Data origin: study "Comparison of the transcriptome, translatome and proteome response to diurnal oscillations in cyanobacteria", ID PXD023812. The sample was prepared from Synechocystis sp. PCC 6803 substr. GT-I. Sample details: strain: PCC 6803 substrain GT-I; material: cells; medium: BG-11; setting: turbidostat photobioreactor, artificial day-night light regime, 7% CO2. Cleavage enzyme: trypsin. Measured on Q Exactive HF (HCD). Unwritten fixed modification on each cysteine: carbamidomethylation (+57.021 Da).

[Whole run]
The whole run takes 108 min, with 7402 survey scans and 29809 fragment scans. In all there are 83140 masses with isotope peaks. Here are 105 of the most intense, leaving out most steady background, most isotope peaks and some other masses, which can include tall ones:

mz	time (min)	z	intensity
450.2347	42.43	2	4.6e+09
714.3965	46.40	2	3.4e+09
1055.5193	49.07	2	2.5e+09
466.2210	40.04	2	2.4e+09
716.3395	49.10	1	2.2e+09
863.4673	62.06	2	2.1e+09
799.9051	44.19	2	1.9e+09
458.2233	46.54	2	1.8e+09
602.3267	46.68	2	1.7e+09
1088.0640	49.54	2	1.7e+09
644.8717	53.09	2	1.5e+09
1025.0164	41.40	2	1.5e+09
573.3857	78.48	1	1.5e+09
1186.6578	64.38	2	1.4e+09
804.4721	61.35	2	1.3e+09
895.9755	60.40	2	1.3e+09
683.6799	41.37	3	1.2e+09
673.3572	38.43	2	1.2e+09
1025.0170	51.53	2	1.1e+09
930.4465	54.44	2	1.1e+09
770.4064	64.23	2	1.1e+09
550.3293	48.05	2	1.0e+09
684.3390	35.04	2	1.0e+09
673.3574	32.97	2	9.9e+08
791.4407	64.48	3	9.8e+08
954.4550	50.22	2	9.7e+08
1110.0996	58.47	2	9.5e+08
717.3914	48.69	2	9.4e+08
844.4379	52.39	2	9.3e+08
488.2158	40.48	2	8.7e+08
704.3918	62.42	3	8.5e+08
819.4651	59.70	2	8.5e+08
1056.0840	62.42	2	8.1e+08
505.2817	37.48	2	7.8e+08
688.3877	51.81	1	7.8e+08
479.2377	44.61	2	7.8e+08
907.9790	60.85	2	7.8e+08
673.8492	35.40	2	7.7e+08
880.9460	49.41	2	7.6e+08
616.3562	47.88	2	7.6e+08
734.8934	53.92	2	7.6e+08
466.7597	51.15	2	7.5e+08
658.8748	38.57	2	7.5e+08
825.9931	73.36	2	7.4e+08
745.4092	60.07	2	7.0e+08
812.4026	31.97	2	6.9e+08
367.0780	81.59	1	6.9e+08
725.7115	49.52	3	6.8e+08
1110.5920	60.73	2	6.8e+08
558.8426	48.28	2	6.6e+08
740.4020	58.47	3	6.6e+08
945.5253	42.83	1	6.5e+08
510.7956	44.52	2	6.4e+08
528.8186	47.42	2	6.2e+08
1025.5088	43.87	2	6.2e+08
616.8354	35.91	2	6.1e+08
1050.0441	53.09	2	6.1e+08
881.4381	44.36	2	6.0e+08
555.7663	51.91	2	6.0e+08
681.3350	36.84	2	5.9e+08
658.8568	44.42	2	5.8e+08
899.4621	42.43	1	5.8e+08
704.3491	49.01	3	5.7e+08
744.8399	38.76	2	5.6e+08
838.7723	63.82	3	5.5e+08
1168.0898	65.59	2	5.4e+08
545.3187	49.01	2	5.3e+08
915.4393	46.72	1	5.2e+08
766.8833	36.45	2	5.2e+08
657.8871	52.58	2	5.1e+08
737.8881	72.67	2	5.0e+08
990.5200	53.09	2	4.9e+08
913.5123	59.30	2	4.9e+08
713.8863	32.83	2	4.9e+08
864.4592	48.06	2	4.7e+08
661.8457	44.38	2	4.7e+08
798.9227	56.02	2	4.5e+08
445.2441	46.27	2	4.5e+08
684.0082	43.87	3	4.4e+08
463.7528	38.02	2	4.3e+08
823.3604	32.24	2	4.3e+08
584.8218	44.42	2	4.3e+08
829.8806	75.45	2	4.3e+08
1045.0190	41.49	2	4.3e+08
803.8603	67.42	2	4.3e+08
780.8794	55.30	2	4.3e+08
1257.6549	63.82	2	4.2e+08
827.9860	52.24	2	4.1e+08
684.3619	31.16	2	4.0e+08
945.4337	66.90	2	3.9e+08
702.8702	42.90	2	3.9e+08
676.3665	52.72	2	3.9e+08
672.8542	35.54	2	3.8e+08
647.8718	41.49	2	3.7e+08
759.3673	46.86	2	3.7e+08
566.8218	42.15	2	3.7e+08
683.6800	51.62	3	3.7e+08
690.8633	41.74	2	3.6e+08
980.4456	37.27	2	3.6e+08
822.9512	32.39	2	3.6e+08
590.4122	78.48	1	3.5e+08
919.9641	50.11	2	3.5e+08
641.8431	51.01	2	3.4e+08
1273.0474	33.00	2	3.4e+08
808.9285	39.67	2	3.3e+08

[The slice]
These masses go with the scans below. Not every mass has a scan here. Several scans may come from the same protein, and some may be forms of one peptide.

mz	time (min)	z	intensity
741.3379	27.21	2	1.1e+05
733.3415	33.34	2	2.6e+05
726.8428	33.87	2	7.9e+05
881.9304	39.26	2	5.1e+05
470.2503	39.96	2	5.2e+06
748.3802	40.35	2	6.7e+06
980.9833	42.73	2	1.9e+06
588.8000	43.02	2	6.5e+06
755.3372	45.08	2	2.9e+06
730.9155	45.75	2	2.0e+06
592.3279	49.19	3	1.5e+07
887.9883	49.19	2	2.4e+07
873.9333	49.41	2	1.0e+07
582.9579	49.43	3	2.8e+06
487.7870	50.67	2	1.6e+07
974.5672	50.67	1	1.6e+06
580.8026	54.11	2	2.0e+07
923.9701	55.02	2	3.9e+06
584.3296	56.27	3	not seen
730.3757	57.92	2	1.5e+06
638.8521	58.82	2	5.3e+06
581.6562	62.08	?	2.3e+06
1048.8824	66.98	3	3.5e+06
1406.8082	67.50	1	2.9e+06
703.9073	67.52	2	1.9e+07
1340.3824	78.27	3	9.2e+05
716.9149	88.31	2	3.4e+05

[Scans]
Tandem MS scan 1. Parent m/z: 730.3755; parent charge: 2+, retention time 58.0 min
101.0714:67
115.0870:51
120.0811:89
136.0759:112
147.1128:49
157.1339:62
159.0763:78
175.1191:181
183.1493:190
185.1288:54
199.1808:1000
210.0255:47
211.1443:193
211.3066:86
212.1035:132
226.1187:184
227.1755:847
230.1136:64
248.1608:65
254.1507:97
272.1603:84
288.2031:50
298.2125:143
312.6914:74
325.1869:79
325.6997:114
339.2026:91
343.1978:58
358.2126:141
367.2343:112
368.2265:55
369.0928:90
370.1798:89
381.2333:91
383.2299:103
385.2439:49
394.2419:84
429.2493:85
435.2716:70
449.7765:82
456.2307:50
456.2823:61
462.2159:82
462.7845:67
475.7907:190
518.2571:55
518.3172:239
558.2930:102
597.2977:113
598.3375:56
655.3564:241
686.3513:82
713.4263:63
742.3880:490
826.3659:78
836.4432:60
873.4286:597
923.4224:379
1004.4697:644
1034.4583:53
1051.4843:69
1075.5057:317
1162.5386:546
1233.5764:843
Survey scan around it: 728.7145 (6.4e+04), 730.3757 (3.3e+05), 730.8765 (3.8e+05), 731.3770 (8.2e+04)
Identified fragments: 175.1191 is y1, 288.2031 is y2, 435.2716 is y3, 598.3375 is y4, 655.3564 is y5, 742.3880 is y6, 873.4286 is y7, 1004.4697 is y8, 1075.5057 is y9, 1162.5386 is y10, 1233.5764 is y11, 227.1755 is b2, 298.2125 is b3, 385.2439 is b4, 456.2823 is b5, 367.2343 is b4-H2O, 199.1808 is a2, 157.1339 is int. LA-CO, 159.0763 is int. AS, 185.1288 is int. LA, 212.1035 is int. ASA-H2O, 230.1136 is int. ASA, 254.1507 is int. LAS-H2O, 272.1603 is int. LAS, 343.1978 is int. LASA, 120.0811 is imm F, 136.0759 is imm Y
Ranking: {"LLASAMMSGYFLR": 0.99}
From: Slr1674 protein (slr1674, P74262)

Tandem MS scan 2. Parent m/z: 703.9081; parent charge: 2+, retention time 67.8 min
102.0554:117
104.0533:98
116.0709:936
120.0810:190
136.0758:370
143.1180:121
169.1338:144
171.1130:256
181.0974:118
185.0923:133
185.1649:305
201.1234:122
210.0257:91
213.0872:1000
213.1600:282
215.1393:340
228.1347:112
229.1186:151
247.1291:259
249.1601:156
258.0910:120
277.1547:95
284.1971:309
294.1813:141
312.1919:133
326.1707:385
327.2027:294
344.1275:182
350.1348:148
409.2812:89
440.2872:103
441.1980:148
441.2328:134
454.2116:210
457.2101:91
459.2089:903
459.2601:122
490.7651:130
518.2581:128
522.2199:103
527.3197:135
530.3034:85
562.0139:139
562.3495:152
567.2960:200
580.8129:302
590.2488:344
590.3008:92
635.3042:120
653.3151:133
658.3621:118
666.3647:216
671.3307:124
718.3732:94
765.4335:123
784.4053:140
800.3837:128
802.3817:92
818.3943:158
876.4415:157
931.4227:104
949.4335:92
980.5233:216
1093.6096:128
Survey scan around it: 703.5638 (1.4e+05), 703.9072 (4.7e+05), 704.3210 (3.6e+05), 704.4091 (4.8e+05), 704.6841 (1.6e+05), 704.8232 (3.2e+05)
Identified fragments: 116.0709 is y1, 215.1393 is y2, 213.1600 is b2, 327.2027 is b3, 440.2872 is b4, 527.3197 is b5, 784.4053 is b7, 980.5233 is b9, 1093.6096 is b10, 409.2812 is y4-H2O, 185.1649 is a2, 454.2116 is int. PCPV, 567.2960 is int. PCPVL, 666.3647 is int. PCPVLV
Ranking: {"VINLSPCPVLVVP": 0.99}
From: Universal stress protein Sll1654 (sll1654, P72817)

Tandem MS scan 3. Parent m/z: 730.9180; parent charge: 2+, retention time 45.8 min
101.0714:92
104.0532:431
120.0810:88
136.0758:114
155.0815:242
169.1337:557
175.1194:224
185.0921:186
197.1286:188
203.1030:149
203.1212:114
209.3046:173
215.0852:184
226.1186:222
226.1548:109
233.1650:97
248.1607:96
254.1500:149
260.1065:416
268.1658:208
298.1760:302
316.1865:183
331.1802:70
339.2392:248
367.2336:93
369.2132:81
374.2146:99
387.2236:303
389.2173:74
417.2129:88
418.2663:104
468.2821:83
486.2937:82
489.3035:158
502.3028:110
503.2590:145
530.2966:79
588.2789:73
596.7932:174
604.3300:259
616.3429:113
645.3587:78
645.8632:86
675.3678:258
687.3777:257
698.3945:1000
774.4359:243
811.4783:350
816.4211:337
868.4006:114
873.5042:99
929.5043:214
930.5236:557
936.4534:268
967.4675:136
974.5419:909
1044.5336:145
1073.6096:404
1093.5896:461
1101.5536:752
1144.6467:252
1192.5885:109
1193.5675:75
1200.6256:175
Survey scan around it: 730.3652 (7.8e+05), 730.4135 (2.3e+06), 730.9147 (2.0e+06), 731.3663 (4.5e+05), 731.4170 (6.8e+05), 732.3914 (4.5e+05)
Identified fragments: 175.1194 is y1, 698.3945 is y6, 811.4783 is y7, 974.5419 is y8, 1073.6096 is y9, 1144.6467 is y10, 203.1030 is b2, 316.1865 is b3, 387.2236 is b4, 486.2937 is b5, 185.0921 is b2-H2O, 298.1760 is b3-H2O, 369.2132 is b4-H2O, 468.2821 is b5-H2O, 101.0714 is imm Q, 136.0758 is imm Y
Ranking: {"TTLAVYIPQQGIR at M+1": 0.99}
From: Slr0439 protein (slr0439, Q55127)

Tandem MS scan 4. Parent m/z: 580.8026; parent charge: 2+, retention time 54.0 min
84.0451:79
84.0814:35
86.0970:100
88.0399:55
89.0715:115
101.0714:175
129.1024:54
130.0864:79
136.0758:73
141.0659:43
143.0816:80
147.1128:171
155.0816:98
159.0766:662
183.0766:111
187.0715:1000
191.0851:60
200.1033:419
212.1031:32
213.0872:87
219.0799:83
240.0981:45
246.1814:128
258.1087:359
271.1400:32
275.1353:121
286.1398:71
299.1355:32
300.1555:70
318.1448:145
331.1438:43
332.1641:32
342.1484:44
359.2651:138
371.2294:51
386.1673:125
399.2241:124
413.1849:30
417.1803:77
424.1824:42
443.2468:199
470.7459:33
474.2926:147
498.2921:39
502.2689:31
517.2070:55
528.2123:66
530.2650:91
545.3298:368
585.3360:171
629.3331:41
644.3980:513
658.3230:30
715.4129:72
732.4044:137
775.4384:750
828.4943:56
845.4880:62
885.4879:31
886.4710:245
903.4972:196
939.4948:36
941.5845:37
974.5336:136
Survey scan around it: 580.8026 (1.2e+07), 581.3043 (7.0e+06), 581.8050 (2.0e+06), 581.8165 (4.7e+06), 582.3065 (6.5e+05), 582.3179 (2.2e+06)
Identified fragments: 147.1128 is y1, 246.1814 is y2, 359.2651 is y3, 474.2926 is y4, 545.3298 is y5, 644.3980 is y6, 775.4384 is y7, 903.4972 is y8, 974.5336 is y9, 187.0715 is b2, 258.1087 is b3, 386.1673 is b4, 517.2070 is b5, 129.1024 is y1-H2O, 130.0864 is y1-NH3, 885.4879 is y8-H2O, 886.4710 is y8-NH3, 443.2468 is y8-H2O(2+), 240.0981 is b3-H2O, 88.0399 is a1, 159.0766 is a2, 143.0816 is int. AA, 200.1033 is int. AQ, 271.1400 is int. AAQ, 286.1398 is int. VAD, 300.1555 is int. ADL, 331.1438 is int. AQM, 399.2241 is int. VADL, 417.1803 is int. MVAD, 84.0451 is imm Q-NH3, 84.0814 is imm K-NH3, 86.0970 is imm L/I, 101.0714 is imm Q
Ranking: {"DAAQMVADLVK": 0.99}
From: Universal stress protein Sll1654 (sll1654, P72817)

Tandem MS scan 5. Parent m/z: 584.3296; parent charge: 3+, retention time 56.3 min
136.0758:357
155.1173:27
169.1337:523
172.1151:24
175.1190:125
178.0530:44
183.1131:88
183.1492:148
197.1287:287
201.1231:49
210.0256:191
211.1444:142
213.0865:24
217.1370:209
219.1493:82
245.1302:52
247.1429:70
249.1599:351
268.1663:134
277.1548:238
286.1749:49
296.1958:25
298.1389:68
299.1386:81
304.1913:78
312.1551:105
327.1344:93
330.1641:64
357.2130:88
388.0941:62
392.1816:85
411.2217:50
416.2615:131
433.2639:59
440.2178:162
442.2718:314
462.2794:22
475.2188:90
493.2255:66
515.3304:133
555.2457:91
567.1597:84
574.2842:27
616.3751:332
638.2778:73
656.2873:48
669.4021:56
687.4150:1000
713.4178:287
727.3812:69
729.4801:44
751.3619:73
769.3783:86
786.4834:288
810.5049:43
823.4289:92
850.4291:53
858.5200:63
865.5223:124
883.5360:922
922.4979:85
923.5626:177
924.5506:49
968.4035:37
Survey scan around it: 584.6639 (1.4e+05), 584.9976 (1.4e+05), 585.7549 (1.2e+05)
Identified fragments: 175.1190 is y1, 416.2615 is y3, 515.3304 is y4, 616.3751 is y5, 687.4150 is y6, 786.4834 is y7, 883.5360 is y8, 442.2718 is y8(2+), 277.1548 is b2, 440.2178 is b3, 769.3783 is b6, 669.4021 is y6-H2O, 865.5223 is y8-H2O, 433.2639 is y8-H2O(2+), 751.3619 is b6-H2O, 850.4291 is b7-H2O, 249.1599 is a2, 169.1337 is int. VP-CO, 183.1131 is int. TV-H2O, 197.1287 is int. VP, 201.1231 is int. TV, 268.1663 is int. PVA, 296.1958 is int. VPV, 299.1386 is int. YY-CO, 312.1551 is int. LDT-H2O, 327.1344 is int. YY, 330.1641 is int. LDT, 392.1816 is int. YLD, 493.2255 is int. YLDT, 555.2457 is int. YYLD, 136.0758 is imm Y
Ranking: {"IYYLDTVPVATVQLR": 0.99}
From: Zeta-carotene desaturase (crtQ, P74306)

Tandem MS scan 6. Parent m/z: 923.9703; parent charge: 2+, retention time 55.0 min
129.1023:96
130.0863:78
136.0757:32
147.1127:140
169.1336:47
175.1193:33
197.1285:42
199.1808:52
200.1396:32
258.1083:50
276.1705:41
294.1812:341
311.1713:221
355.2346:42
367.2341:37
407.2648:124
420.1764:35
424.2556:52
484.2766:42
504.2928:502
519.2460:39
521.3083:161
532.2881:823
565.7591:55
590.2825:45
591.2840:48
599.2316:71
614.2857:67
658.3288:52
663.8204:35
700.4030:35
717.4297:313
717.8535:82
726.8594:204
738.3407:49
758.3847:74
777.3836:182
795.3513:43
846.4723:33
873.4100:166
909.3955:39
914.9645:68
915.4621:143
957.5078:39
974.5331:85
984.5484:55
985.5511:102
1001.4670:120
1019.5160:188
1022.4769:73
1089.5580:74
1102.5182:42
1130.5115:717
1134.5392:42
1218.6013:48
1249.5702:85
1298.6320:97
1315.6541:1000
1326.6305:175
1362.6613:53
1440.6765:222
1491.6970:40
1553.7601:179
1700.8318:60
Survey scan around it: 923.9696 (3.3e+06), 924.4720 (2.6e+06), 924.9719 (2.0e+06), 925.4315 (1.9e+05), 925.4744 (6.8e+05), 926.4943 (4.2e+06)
Identified fragments: 147.1127 is y1, 294.1812 is y2, 407.2648 is y3, 521.3083 is y4, 717.4297 is y6, 846.4723 is y7, 974.5331 is y8, 1089.5580 is y9, 1218.6013 is y10, 1315.6541 is y11, 658.3288 is y11(2+), 726.8594 is y12(2+), 532.2881 is b5, 758.3847 is b7, 873.4100 is b8, 1001.4670 is b9, 1130.5115 is b10, 565.7591 is b10(2+), 614.2857 is b11(2+), 1326.6305 is b12, 663.8204 is b12(2+), 1440.6765 is b13, 1553.7601 is b14, 777.3836 is b14(2+), 1700.8318 is b15, 129.1023 is y1-H2O, 130.0863 is y1-NH3, 276.1705 is y2-H2O, 700.4030 is y6-NH3, 957.5078 is y8-NH3, 1298.6320 is y11-NH3, 717.8535 is y12-H2O(2+), 197.1285 is a2, 504.2928 is a5, 1102.5182 is a10, 914.9645 is precursor-H2O(2+), 915.4621 is precursor-NH3(2+), 258.1083 is int. QE, 311.1713 is int. PVN, 424.2556 is int. PVNL, 599.2316 is int. PEDQE
Ranking: {"[-17.0265]-QLGLHPEDQEPVNLFK": 0.99}
From: DNA topoisomerase 1 (topA, P73810)

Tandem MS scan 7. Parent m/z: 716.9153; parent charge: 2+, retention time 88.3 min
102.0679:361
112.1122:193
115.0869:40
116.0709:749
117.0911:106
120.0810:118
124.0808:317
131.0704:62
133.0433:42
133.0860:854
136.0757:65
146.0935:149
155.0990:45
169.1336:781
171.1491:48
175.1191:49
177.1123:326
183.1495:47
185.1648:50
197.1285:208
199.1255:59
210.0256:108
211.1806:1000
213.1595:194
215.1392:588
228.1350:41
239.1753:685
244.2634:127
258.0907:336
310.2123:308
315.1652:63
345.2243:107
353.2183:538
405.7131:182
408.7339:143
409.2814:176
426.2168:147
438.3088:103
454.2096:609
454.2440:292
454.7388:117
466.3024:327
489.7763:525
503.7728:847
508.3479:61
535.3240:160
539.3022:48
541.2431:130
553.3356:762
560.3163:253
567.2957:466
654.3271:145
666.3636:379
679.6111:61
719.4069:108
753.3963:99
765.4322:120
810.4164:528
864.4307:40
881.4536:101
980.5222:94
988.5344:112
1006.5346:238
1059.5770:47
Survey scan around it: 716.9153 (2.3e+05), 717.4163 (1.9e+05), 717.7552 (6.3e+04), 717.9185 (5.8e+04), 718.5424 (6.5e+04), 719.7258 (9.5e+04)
Compared with scan 2, the neutral mass is about 26.01 Da heavier. Recurring here: scan 2's y1 and y2. Shifted by that mass: scan 2's b2 to 239.1753, b3 to 353.2183, b4 to 466.3024, b5 to 553.3356, b7 to 810.4164.
Identified fragments: 116.0709 is y1, 215.1392 is y2, 239.1753 is b2, 353.2183 is b3, 466.3024 is b4, 553.3356 is b5, 810.4164 is b7, 1006.5346 is b9, 197.1285 is y2-H2O, 409.2814 is y4-H2O, 535.3240 is b5-H2O, 988.5344 is b9-H2O, 211.1806 is a2, 438.3088 is a4, 310.2123 is int. PVL, 315.1652 is int. NLS, 454.2096 is int. PCPV, 508.3479 is int. PVLVV, 567.2957 is int. PCPVL, 666.3636 is int. PCPVLV, 133.0433 is imm C(cam)
Ranking: {"[+26.0157]-VINLSPCPVLVVP": 0.80, "anything else": 0.20}
From: Universal stress protein Sll1654 (sll1654, P72817), if the peptide is right

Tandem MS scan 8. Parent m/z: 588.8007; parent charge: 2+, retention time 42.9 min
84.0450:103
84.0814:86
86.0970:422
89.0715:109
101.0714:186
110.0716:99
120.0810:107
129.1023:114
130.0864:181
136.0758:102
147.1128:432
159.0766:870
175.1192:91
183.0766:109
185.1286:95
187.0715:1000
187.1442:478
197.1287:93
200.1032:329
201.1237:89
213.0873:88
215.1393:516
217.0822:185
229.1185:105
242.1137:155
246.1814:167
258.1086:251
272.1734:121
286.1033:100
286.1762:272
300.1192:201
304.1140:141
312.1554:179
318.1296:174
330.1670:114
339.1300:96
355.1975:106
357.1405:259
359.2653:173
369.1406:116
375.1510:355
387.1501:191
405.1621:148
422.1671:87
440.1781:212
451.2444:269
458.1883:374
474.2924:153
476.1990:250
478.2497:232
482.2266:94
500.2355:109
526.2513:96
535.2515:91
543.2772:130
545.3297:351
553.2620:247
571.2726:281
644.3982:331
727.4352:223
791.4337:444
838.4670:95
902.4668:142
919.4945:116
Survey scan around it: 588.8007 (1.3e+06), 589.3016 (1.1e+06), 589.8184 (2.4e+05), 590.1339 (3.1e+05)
Relative to scan 4, the neutral mass is about 16.00 Da heavier. Recurring here: scan 4's b2, b3, y1, y2, y3, y4, y5 and y6. Shifted by that mass: that scan's y7 to 791.4337, y8 to 919.4945.
Identified fragments: 147.1128 is y1, 246.1814 is y2, 359.2653 is y3, 474.2924 is y4, 545.3297 is y5, 644.3982 is y6, 791.4337 is y7, 919.4945 is y8, 187.0715 is b2, 258.1086 is b3, 129.1023 is y1-H2O, 130.0864 is y1-NH3, 727.4352 is y7-CH4SO, 902.4668 is y8-NH3, 451.2444 is y8-H2O(2+), 369.1406 is b4-NH3, 159.0766 is a2, 84.0450 is imm Q-NH3, 84.0814 is imm K-NH3, 86.0970 is imm L/I, 101.0714 is imm Q
Ranking: {"DAAQM[+15.9949]VADLVK": 0.99}
From: Universal stress protein Sll1654 (sll1654, P72817)

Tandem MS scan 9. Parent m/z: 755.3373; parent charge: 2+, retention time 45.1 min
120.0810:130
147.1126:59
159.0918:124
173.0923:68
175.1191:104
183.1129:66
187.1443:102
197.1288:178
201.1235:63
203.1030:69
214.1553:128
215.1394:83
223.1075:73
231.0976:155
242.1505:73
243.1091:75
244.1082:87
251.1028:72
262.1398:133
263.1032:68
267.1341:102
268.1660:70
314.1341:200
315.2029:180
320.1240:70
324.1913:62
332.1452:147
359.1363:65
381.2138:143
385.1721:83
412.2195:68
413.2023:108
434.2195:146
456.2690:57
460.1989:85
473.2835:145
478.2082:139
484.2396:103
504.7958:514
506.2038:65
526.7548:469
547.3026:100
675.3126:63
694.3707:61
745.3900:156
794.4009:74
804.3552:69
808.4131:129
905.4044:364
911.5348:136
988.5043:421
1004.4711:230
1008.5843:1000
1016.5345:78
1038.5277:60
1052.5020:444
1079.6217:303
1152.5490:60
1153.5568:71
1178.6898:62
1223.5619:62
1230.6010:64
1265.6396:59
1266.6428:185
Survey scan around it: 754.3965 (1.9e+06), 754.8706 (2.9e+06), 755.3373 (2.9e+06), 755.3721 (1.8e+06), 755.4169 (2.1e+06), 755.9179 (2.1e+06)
Identified fragments: 147.1126 is y1, 315.2029 is y3, 675.3126 is y6, 804.3552 is y7, 905.4044 is y8, 1004.4711 is y9, 263.1032 is b2, 320.1240 is b3, 506.2038 is b4, 201.1235 is y2-NH3, 412.2195 is y4-H2O, 413.2023 is y4-NH3, 478.2082 is a4, 120.0810 is imm F, 159.0918 is imm W
Ranking: {"FDGWVTEMNDPAK": 0.99}
From: Zeta-carotene desaturase (crtQ, P74306)
Probably mixed in: LTAGNPM[+15.9949]NFLGMAR (2+), giving 175.1191 is y1, 215.1394 is b2, 434.2195 is y4, 547.3026 is y5, 694.3707 is y6, 808.4131 is y7, 1052.5020 is y9, 1223.5619 is y11

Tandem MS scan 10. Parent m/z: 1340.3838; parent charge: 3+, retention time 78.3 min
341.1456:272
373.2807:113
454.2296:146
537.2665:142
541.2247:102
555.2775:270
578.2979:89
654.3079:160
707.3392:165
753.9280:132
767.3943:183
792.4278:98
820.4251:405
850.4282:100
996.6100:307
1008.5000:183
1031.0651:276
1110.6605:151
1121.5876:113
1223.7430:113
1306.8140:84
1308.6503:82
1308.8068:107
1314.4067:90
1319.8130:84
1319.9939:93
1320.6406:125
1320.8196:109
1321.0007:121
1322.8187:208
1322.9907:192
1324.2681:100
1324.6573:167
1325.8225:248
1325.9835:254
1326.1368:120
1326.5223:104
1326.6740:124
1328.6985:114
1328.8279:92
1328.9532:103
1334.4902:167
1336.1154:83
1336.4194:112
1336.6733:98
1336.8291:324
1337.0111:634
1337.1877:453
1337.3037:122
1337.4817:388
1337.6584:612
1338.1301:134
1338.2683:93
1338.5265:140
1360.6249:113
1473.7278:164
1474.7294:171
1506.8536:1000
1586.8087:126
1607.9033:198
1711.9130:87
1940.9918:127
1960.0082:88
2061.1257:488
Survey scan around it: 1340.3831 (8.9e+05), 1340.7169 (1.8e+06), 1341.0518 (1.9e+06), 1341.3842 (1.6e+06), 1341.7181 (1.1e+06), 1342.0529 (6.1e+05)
Identified fragments: 373.2807 is y3, 996.6100 is y9, 1110.6605 is y10, 1223.7430 is y11, 1506.8536 is y14, 753.9280 is y14(2+), 1607.9033 is y15, 2061.1257 is y19, 1031.0651 is y19(2+), 578.2979 is b5, 707.3392 is b6, 820.4251 is b7, 1473.7278 is b13, 1586.8087 is b14, 1940.9918 is b18-H2O, 792.4278 is a7, 341.1456 is int. PQD, 454.2296 is int. IPQD, 541.2247 is int. PQGEE, 555.2775 is int. PQDLT, 654.3079 is int. PQGEEI, 1474.7294 is b13 iso1
Ranking: {"FGPYIEIPQGEEIITASIPQDLTPADLNPEQVAVLLK": 0.90}
From: DNA topoisomerase 1 (topA, P73810)

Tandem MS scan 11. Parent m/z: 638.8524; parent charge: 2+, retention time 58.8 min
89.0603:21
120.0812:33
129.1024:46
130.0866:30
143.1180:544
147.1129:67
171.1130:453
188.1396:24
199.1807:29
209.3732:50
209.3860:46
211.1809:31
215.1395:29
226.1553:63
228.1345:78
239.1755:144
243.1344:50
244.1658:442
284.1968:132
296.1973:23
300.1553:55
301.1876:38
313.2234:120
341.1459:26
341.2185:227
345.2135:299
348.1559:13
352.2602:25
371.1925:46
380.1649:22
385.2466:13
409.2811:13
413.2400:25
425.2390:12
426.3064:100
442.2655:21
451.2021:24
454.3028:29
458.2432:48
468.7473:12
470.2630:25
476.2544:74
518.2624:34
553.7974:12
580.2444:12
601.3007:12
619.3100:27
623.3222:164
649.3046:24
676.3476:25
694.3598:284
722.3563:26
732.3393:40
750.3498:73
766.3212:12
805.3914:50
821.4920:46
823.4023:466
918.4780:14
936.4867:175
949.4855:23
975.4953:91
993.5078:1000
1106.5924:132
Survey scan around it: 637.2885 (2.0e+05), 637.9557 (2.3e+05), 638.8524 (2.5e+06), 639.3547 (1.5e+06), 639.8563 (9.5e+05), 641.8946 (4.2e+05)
Identified fragments: 147.1129 is y1, 244.1658 is y2, 345.2135 is y3, 476.2544 is y4, 623.3222 is y5, 694.3598 is y6, 823.4023 is y7, 936.4867 is y8, 468.7473 is y8(2+), 993.5078 is y9, 1106.5924 is y10, 553.7974 is y10(2+), 171.1130 is b2, 284.1968 is b3, 341.2185 is b4, 454.3028 is b5, 129.1024 is y1-H2O, 130.0866 is y1-NH3, 226.1553 is y2-H2O, 458.2432 is y4-H2O, 676.3476 is y6-H2O, 805.3914 is y7-H2O, 918.4780 is y8-H2O, 975.4953 is y9-H2O, 143.1180 is a2, 313.2234 is a4, 426.3064 is a5, 215.1395 is int. LE-CO, 243.1344 is int. LE, 300.1553 is int. GLE, 348.1559 is int. EAF, 371.1925 is int. GLEA, 380.1649 is int. FMT, 413.2400 is int. IGLE, 451.2021 is int. AFMT, 120.0812 is imm F
Ranking: {"GLIGLEAFMTPK": 0.99}
From: Gamma-glutamyl phosphate reductase 2 (proA2, Q55167)

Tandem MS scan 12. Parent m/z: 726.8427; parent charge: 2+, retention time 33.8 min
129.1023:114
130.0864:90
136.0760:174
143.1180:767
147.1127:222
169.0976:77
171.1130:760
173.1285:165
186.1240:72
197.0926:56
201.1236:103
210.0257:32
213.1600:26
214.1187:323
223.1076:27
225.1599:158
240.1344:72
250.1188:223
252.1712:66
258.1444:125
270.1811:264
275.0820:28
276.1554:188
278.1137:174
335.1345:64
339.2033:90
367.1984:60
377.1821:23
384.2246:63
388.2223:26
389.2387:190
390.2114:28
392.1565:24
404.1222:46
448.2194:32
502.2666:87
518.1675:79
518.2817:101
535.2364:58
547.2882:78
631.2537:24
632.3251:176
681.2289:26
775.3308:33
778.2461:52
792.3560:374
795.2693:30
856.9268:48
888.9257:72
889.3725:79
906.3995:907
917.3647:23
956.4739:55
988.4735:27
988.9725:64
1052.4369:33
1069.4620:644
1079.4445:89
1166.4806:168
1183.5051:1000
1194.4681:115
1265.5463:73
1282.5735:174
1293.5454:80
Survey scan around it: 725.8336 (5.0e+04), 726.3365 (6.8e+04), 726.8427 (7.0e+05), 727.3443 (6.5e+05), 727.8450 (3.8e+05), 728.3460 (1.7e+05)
Identified fragments: 147.1127 is y1, 276.1554 is y2, 389.2387 is y3, 518.2817 is y4, 632.3251 is y5, 792.3560 is y6, 906.3995 is y7, 1069.4620 is y8, 535.2364 is y8(2+), 1183.5051 is y9, 1282.5735 is y10, 171.1130 is b2, 270.1811 is b3, 384.2246 is b4, 547.2882 is b5, 129.1023 is y1-H2O, 130.0864 is y1-NH3, 258.1444 is y2-H2O, 775.3308 is y6-NH3, 889.3725 is y7-NH3, 1052.4369 is y8-NH3, 1166.4806 is y9-NH3, 1265.5463 is y10-NH3, 252.1712 is b3-H2O, 367.1984 is b4-NH3, 143.1180 is a2, 186.1240 is int. VN-CO, 213.1600 is int. LV, 214.1187 is int. VN, 250.1188 is int. NY-CO, 275.0820 is int. NC, 278.1137 is int. NY, 377.1821 is int. VNY, 392.1565 is int. NYN, 404.1222 is int. CNE, 518.1675 is int. NCNE, 136.0760 is imm Y
Ranking: {"GLVNYNCNELEK": 0.99}
From: Glutamate 5-kinase (proB, P73071)

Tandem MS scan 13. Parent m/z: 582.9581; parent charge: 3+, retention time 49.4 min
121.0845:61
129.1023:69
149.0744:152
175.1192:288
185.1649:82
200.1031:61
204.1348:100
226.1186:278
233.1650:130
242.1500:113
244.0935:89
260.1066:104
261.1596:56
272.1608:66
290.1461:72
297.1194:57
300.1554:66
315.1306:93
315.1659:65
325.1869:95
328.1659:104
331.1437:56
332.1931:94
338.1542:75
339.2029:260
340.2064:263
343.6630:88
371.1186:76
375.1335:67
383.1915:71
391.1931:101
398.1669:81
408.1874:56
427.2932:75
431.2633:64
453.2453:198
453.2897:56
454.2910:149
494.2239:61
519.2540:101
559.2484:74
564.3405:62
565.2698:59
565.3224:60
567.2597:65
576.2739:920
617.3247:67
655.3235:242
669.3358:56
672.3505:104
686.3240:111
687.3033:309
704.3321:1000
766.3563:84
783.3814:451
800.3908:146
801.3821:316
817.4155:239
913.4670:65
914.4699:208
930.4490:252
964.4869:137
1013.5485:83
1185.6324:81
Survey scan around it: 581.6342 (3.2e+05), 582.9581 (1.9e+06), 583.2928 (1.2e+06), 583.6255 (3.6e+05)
Identified fragments: 175.1192 is y1, 290.1461 is y2, 391.1931 is y3, 519.2540 is y4, 576.2739 is y5, 704.3321 is y6, 817.4155 is y7, 964.4869 is y8, 325.1869 is b3, 453.2453 is b4, 655.3235 is b6, 783.3814 is b7, 930.4490 is b8, 559.2484 is y5-NH3, 686.3240 is y6-H2O, 687.3033 is y6-NH3, 343.6630 is y6-H2O(2+), 800.3908 is y7-NH3, 567.2597 is b5-NH3, 766.3563 is b7-NH3, 200.1031 is int. AQ, 233.1650 is int. FL-CO, 242.1500 is int. IQ, 260.1066 is int. QM, 261.1596 is int. FL, 331.1437 is int. QMA, 339.2029 is int. PIQ, 669.3358 is int. PIQMAQ
Ranking: {"NPIQMAQFLQGQTDR": 0.99}
From: Isoaspartyl peptidase/L-asparaginase (sll0422, P74383)

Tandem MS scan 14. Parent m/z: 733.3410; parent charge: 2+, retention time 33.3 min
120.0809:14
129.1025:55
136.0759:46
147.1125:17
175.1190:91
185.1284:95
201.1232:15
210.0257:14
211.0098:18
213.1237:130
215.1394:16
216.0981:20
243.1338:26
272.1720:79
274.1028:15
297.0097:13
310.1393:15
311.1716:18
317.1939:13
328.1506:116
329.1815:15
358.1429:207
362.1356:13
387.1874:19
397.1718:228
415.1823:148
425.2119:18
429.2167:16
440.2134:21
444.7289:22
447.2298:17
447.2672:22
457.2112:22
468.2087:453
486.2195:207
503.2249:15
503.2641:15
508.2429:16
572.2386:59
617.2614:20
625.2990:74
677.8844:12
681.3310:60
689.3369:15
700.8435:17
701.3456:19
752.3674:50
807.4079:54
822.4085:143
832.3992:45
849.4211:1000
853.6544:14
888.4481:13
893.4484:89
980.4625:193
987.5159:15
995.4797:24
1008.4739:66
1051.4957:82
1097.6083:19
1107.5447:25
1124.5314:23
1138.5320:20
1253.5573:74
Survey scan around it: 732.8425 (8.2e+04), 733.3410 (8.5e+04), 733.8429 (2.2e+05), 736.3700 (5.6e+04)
Identified fragments: 175.1190 is y1, 681.3310 is y6, 752.3674 is y7, 849.4211 is y8, 425.2119 is y8(2+), 980.4625 is y9, 1051.4957 is y10, 1138.5320 is y11, 1253.5573 is y12, 213.1237 is b2, 328.1506 is b3, 415.1823 is b4, 486.2195 is b5, 617.2614 is b6, 832.3992 is y8-NH3, 310.1393 is b3-H2O, 397.1718 is b4-H2O, 468.2087 is b5-H2O, 185.1284 is a2, 387.1874 is a4, 274.1028 is int. DSA, 503.2249 is int. PAGNY, 136.0759 is imm Y
Ranking: {"[+26.0157]-VSDSAMPAGNYATR": 0.90}
From: Isoaspartyl peptidase/L-asparaginase (sll0422, P74383)

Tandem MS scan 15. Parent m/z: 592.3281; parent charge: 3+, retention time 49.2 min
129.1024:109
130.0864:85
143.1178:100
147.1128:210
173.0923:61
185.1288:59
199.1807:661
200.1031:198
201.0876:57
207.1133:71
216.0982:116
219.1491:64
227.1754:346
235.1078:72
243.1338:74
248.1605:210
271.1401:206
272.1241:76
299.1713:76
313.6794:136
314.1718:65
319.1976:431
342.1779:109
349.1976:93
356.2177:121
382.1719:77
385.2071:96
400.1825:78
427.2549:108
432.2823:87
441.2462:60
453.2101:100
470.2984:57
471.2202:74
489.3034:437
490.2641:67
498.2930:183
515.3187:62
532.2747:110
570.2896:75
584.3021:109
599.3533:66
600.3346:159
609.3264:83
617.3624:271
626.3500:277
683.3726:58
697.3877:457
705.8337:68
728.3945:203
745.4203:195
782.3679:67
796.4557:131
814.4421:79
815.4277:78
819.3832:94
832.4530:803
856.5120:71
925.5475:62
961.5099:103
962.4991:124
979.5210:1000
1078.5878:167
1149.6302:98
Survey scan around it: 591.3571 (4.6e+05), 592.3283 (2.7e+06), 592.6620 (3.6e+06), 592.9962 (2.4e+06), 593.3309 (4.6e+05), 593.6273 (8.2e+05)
Identified fragments: 147.1128 is y1, 248.1605 is y2, 319.1976 is y3, 432.2823 is y4, 489.3034 is y5, 617.3624 is y6, 745.4203 is y7, 832.4530 is y8, 979.5210 is y9, 490.2641 is y9(2+), 1078.5878 is y10, 1149.6302 is y11, 227.1754 is b2, 356.2177 is b3, 427.2549 is b4, 498.2930 is b5, 626.3500 is b6, 697.3877 is b7, 796.4557 is b8, 129.1024 is y1-H2O, 130.0864 is y1-NH3, 599.3533 is y6-H2O, 600.3346 is y6-NH3, 728.3945 is y7-NH3, 814.4421 is y8-H2O, 815.4277 is y8-NH3, 961.5099 is y9-H2O, 962.4991 is y9-NH3, 609.3264 is b6-NH3, 199.1807 is a2, 470.2984 is a5, 173.0923 is int. AT, 185.1288 is int. IA, 200.1031 is int. AQ, 201.0876 is int. EA, 207.1133 is int. FS-CO, 216.0982 is int. SQ, 235.1078 is int. FS, 243.1338 is int. LE, 271.1401 is int. AAQ, 272.1241 is int. EAA, 299.1713 is int. QAV, 314.1718 is int. LEA, 342.1779 is int. AAQA, 385.2071 is int. LEAA, 400.1825 is int. EAAQ
Ranking: {"LLEAAQAVFSQQGIATK": 0.99}
From: Universal stress protein Sll1654 (sll1654, P72817)

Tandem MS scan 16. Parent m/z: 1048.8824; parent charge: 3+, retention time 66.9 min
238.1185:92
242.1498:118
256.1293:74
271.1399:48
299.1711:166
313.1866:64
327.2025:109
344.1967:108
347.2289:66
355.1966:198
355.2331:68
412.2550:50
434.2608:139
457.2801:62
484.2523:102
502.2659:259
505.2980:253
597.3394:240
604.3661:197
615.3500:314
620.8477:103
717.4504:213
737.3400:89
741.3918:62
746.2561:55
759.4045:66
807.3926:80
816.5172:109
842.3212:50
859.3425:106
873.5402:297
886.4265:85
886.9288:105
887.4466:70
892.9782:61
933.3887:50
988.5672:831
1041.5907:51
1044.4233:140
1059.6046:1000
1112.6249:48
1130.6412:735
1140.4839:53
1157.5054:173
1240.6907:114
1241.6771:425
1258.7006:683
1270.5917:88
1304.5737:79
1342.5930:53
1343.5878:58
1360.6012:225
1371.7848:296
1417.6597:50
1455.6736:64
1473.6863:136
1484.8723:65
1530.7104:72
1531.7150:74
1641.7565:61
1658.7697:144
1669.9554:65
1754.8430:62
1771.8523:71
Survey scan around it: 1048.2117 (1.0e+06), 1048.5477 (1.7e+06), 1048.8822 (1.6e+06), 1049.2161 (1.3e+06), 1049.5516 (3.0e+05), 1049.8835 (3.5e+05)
Identified fragments: 347.2289 is y3, 434.2608 is y4, 505.2980 is y5, 604.3661 is y6, 717.4504 is y7, 816.5172 is y8, 873.5402 is y9, 988.5672 is y10, 1059.6046 is y11, 1130.6412 is y12, 1258.7006 is y13, 1371.7848 is y14, 1484.8723 is y15, 1669.9554 is y17, 256.1293 is b3, 355.1966 is b4, 502.2659 is b5, 615.3500 is b6, 759.4045 is b8, 1360.6012 is b14, 1473.6863 is b15, 1530.7104 is b16, 1658.7697 is b17, 1771.8523 is b18, 1041.5907 is y11-H2O, 1112.6249 is y12-H2O, 1240.6907 is y13-H2O, 1241.6771 is y13-NH3, 620.8477 is y13-H2O(2+), 238.1185 is b3-H2O, 484.2523 is b5-H2O, 597.3394 is b6-H2O, 741.3918 is b8-H2O, 1342.5930 is b14-H2O, 1455.6736 is b15-H2O, 327.2025 is a4, 242.1498 is int. QL, 271.1399 is int. QAA, 299.1711 is int. IGQ, 313.1866 is int. IQA, 344.1967 is int. PVF, 355.2331 is int. QLI, 412.2550 is int. IGQL, 457.2801 is int. PVFI, 1343.5878 is b14-H2O iso1, 1531.7150 is b16 iso1
Ranking: {"GTPVFIGSGADEDNIGQLIQAAN[+0.9840]GVIVASSLK at M+2": 0.90}
From: Photosystem I biogenesis protein BtpA (btpA, P72966)

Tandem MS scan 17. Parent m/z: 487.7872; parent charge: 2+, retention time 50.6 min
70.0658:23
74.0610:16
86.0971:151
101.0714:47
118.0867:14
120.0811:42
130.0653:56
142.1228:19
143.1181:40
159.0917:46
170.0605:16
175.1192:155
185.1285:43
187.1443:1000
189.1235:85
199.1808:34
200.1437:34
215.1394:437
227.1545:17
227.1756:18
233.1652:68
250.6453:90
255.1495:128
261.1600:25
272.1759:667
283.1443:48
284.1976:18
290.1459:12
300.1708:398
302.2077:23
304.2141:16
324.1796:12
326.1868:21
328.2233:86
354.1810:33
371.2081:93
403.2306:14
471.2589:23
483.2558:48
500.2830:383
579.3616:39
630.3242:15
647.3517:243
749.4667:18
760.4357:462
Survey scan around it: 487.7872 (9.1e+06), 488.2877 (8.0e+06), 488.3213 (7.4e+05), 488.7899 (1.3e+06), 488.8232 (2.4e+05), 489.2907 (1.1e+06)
Identified fragments: 175.1192 is y1, 290.1459 is y2, 403.2306 is y3, 500.2830 is y4, 250.6453 is y4(2+), 647.3517 is y5, 324.1796 is y5(2+), 760.4357 is y6, 215.1394 is b2, 328.2233 is b3, 483.2558 is y4-NH3, 630.3242 is y5-NH3, 74.0610 is a1, 187.1443 is a2, 199.1808 is int. IL-CO, 227.1756 is int. IL, 233.1652 is int. LF-CO, 261.1600 is int. LF, 70.0658 is imm P, 86.0971 is imm L/I, 120.0811 is imm F
Ranking: {"TILFPLDR": 0.99}
From: Universal stress protein Sll1654 (sll1654, P72817)

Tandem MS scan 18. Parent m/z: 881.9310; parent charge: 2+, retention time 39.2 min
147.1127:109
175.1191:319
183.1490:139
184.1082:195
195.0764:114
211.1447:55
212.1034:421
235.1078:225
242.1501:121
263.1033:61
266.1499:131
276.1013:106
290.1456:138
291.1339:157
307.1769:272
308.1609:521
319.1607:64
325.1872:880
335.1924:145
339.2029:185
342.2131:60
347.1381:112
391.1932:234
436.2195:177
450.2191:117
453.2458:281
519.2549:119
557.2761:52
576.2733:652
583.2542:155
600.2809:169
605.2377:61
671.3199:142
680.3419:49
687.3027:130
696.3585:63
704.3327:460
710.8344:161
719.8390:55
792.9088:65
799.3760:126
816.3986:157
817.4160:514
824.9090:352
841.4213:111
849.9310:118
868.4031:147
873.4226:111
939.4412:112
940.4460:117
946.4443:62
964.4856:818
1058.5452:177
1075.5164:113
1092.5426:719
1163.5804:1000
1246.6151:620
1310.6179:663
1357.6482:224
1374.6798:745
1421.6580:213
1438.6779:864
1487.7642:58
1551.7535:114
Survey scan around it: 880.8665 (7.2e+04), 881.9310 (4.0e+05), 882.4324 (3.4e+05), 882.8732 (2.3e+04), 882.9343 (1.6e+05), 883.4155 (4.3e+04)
Relative to scan 13, the neutral mass is about 15.99 Da heavier. The peaks in common include scan 13's y1, y2, y3, y4, y5, y6, y7 and y8. Shifted by that mass: scan 13's b6 to 671.3199, b7 to 799.3760, b8 to 946.4443.
Identified fragments: 175.1191 is y1, 290.1456 is y2, 391.1932 is y3, 519.2549 is y4, 576.2733 is y5, 704.3327 is y6, 817.4160 is y7, 964.4856 is y8, 1092.5426 is y9, 1163.5804 is y10, 1310.6179 is y11, 1438.6779 is y12, 719.8390 is y12(2+), 1551.7535 is y13, 824.9090 is y14(2+), 212.1034 is b2, 325.1872 is b3, 453.2458 is b4, 600.2809 is b5, 671.3199 is b6, 799.3760 is b7, 946.4443 is b8, 687.3027 is y6-NH3, 1075.5164 is y9-NH3, 1246.6151 is y11-CH4SO, 1374.6798 is y12-CH4SO, 1421.6580 is y12-NH3, 710.8344 is y12-H2O(2+), 1487.7642 is y13-CH4SO, 792.9088 is y14-CH4SO(2+), 816.3986 is y14-NH3(2+), 195.0764 is b2-NH3, 307.1769 is b3-H2O, 308.1609 is b3-NH3, 436.2195 is b4-NH3, 583.2542 is b5-NH3, 184.1082 is a2, 849.9310 is precursor-CH4SO(2+), 873.4226 is precursor-NH3(2+), 183.1490 is int. PI-CO, 211.1447 is int. PI, 242.1501 is int. IQ, 276.1013 is int. QM[+15.9949], 339.2029 is int. PIQ, 347.1381 is int. QM[+15.9949]A, 557.2761 is int. PIQM[+15.9949]A
Ranking: {"NPIQM[+15.9949]AQFLQGQTDR": 0.99}
From: Isoaspartyl peptidase/L-asparaginase (sll0422, P74383)
Probably mixed in: DFDDSNQAGDFVDSTK (2+), giving 147.1127 is y1, 263.1033 is b2, 335.1924 is y3, 450.2191 is y4, 696.3585 is y6, 868.4031 is y8, 939.4412 is y9

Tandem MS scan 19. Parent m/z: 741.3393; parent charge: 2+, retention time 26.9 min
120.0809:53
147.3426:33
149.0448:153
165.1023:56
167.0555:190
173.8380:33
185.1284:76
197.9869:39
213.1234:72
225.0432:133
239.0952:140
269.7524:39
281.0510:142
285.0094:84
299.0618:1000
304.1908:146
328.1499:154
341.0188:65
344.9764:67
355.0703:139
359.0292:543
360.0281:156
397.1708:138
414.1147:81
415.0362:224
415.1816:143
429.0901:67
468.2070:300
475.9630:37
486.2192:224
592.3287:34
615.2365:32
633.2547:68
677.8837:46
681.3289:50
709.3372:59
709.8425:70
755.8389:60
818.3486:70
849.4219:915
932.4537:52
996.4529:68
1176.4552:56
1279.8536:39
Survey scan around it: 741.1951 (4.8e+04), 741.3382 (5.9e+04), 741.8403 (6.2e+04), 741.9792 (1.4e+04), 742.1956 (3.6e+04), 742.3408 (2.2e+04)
Identified fragments: 681.3289 is y6, 849.4219 is y8, 996.4529 is y9, 213.1234 is b2, 328.1499 is b3, 415.1816 is b4, 486.2192 is b5, 633.2547 is b6, 932.4537 is y9-CH4SO, 397.1708 is b4-H2O, 468.2070 is b5-H2O, 185.1284 is a2, 709.3372 is precursor-CH4SO(2+), 709.8425 is precursor-CH4SO(2+) iso1
Ranking: {"[+26.0157]-VSDSAM[+15.9949]PAGNYATR": 0.40, "anything else": 0.60}
From: Isoaspartyl peptidase/L-asparaginase (sll0422, P74383), if the peptide is right

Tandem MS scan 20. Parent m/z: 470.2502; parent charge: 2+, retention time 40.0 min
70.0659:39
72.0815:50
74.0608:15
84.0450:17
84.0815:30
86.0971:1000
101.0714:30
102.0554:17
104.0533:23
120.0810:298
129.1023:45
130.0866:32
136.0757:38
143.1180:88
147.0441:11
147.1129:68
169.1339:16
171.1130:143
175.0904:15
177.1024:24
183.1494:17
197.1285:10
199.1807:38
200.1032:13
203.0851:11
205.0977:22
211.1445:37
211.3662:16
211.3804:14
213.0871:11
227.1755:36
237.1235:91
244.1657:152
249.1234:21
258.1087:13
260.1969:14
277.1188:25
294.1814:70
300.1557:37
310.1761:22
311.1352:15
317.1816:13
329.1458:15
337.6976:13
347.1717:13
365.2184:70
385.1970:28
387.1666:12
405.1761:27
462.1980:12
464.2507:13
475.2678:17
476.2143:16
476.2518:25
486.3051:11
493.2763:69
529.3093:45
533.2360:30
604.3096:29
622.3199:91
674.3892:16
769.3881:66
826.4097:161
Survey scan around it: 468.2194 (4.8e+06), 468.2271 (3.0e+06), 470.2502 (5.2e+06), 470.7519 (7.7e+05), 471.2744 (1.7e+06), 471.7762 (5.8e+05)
Identified fragments: 147.1129 is y1, 294.1814 is y2, 365.2184 is y3, 493.2763 is y4, 622.3199 is y5, 769.3881 is y6, 385.1970 is y6(2+), 826.4097 is y7, 171.1130 is b2, 129.1023 is y1-H2O, 130.0866 is y1-NH3, 475.2678 is y4-H2O, 476.2518 is y4-NH3, 604.3096 is y5-H2O, 143.1180 is a2, 177.1024 is int. GF-CO, 200.1032 is int. QA, 205.0977 is int. GF, 249.1234 is int. FE-CO, 258.1087 is int. EQ, 277.1188 is int. FE, 311.1352 is int. EQA-H2O, 329.1458 is int. EQA, 347.1717 is int. QAF, 387.1666 is int. FEQ-H2O, 405.1761 is int. FEQ, 462.1980 is int. GFEQ, 476.2143 is int. FEQA, 84.0450 is imm E-H2O, 84.0815 is imm K-NH3, 86.0971 is imm L/I, 101.0714 is imm Q, 102.0554 is imm E, 120.0810 is imm F
Ranking: {"LGFEQAFK": 0.99}
From: Slr1674 protein (slr1674, P74262)

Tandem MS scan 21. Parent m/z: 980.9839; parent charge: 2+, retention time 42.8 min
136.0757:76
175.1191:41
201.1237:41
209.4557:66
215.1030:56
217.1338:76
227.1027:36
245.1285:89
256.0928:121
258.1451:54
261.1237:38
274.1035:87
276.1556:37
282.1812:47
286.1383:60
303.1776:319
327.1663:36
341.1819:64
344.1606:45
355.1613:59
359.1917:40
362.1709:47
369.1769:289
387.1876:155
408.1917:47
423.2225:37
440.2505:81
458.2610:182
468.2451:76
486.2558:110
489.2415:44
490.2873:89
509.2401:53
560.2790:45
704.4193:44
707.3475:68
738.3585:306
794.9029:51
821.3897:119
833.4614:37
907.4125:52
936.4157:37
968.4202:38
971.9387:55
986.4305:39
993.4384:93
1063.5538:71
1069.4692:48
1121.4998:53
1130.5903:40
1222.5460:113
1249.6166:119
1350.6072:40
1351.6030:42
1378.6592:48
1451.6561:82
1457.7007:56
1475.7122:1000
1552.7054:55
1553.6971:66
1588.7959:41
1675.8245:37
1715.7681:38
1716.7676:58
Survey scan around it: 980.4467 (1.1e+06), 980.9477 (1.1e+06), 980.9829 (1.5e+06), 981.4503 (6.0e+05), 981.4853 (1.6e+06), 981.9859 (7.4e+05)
Identified fragments: 276.1556 is y2, 490.2873 is y4, 704.4193 is y6, 833.4614 is y7, 1063.5538 is y9, 1249.6166 is y11, 1378.6592 is y12, 1475.7122 is y13, 738.3585 is y13(2+), 1588.7959 is y14, 794.9029 is y14(2+), 1675.8245 is y15, 215.1030 is b2, 286.1383 is b3, 486.2558 is b5, 1457.7007 is y13-H2O, 355.1613 is b4-H2O, 468.2451 is b5-H2O, 258.1451 is a3, 458.2610 is a5, 201.1237 is int. SL, 227.1027 is int. PE, 256.0928 is int. N[+0.9840]AS-H2O, 274.1035 is int. N[+0.9840]AS, 387.1876 is int. N[+0.9840]ASL
Ranking: {"VN[+0.9840]ASLPEGETEETITLEK": 0.98}
From: DNA topoisomerase 1 (topA, P73810)

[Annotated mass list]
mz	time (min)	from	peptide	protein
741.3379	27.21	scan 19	[+26.0157]-VSDSAM[+15.9949]PAGNYATR (only a guess)	sll0422, if the peptide is right
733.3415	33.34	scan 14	[+26.0157]-VSDSAMPAGNYATR	sll0422
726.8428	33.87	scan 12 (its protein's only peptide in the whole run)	GLVNYNCNELEK	proB (rests on one peptide)
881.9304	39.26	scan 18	NPIQM[+15.9949]AQFLQGQTDR	sll0422
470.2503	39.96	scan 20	LGFEQAFK	Slr1674 protein (P74262)
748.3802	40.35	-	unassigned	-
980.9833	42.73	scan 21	VN[+0.9840]ASLPEGETEETITLEK	topA
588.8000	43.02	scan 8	DAAQM[+15.9949]VADLVK	sll1654
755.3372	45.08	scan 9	FDGWVTEMNDPAK	crtQ
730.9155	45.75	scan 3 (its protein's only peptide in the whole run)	TTLAVYIPQQGIR at M+1	Slr0439 protein (Q55127) (rests on one peptide)
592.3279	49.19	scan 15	LLEAAQAVFSQQGIATK	sll1654
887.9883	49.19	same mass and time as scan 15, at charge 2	LLEAAQAVFSQQGIATK	sll1654
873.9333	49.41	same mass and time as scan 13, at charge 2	NPIQMAQFLQGQTDR	sll0422
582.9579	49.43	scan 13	NPIQMAQFLQGQTDR	sll0422
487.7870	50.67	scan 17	TILFPLDR	sll1654
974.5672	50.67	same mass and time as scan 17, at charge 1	TILFPLDR	sll1654
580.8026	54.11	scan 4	DAAQMVADLVK	sll1654
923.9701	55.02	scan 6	[-17.0265]-QLGLHPEDQEPVNLFK	topA
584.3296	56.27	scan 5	IYYLDTVPVATVQLR	crtQ
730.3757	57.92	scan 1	LLASAMMSGYFLR	Slr1674 protein (P74262)
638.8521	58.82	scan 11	GLIGLEAFMTPK	proA2
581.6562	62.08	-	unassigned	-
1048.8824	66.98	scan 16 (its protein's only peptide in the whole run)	GTPVFIGSGADEDNIGQLIQAAN[+0.9840]GVIVASSLK at M+2	btpA (rests on one peptide)
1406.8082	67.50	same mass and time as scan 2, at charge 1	VINLSPCPVLVVP	sll1654
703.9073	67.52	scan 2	VINLSPCPVLVVP	sll1654
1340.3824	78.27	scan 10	FGPYIEIPQGEEIITASIPQDLTPADLNPEQVAVLLK	topA
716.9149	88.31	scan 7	[+26.0157]-VINLSPCPVLVVP (uncertain)	sll1654, if the peptide is right

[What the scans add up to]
- Scans 1 and 20: 2 peptides of Slr1674 protein (slr1674, P74262). These scans cover residues 80-92 and 98-105 of its 116 residues.
- Scans 2, 4, 8, 15 and 17: 4 peptides of Universal stress protein Sll1654 (sll1654, P72817). These scans cover residues 25-32, 38-48, 83-99 and 145-157 of its 157 residues. Scan 7 may belong here too.
- Scans 5 and 9: 2 peptides of Zeta-carotene desaturase (crtQ, P74306). These scans cover residues 303-330 of its 489 residues.
- Scans 6, 10 and 21: 3 peptides of DNA topoisomerase 1 (topA, P73810). These scans cover residues 615-651, 790-805 and 817-834 of its 898 residues.
- Scans 13, 14 and 18: 2 peptides of Isoaspartyl peptidase/L-asparaginase (sll0422, P74383). These scans cover residues 100-114 and 202-215 of its 329 residues. Scan 19 may belong here too.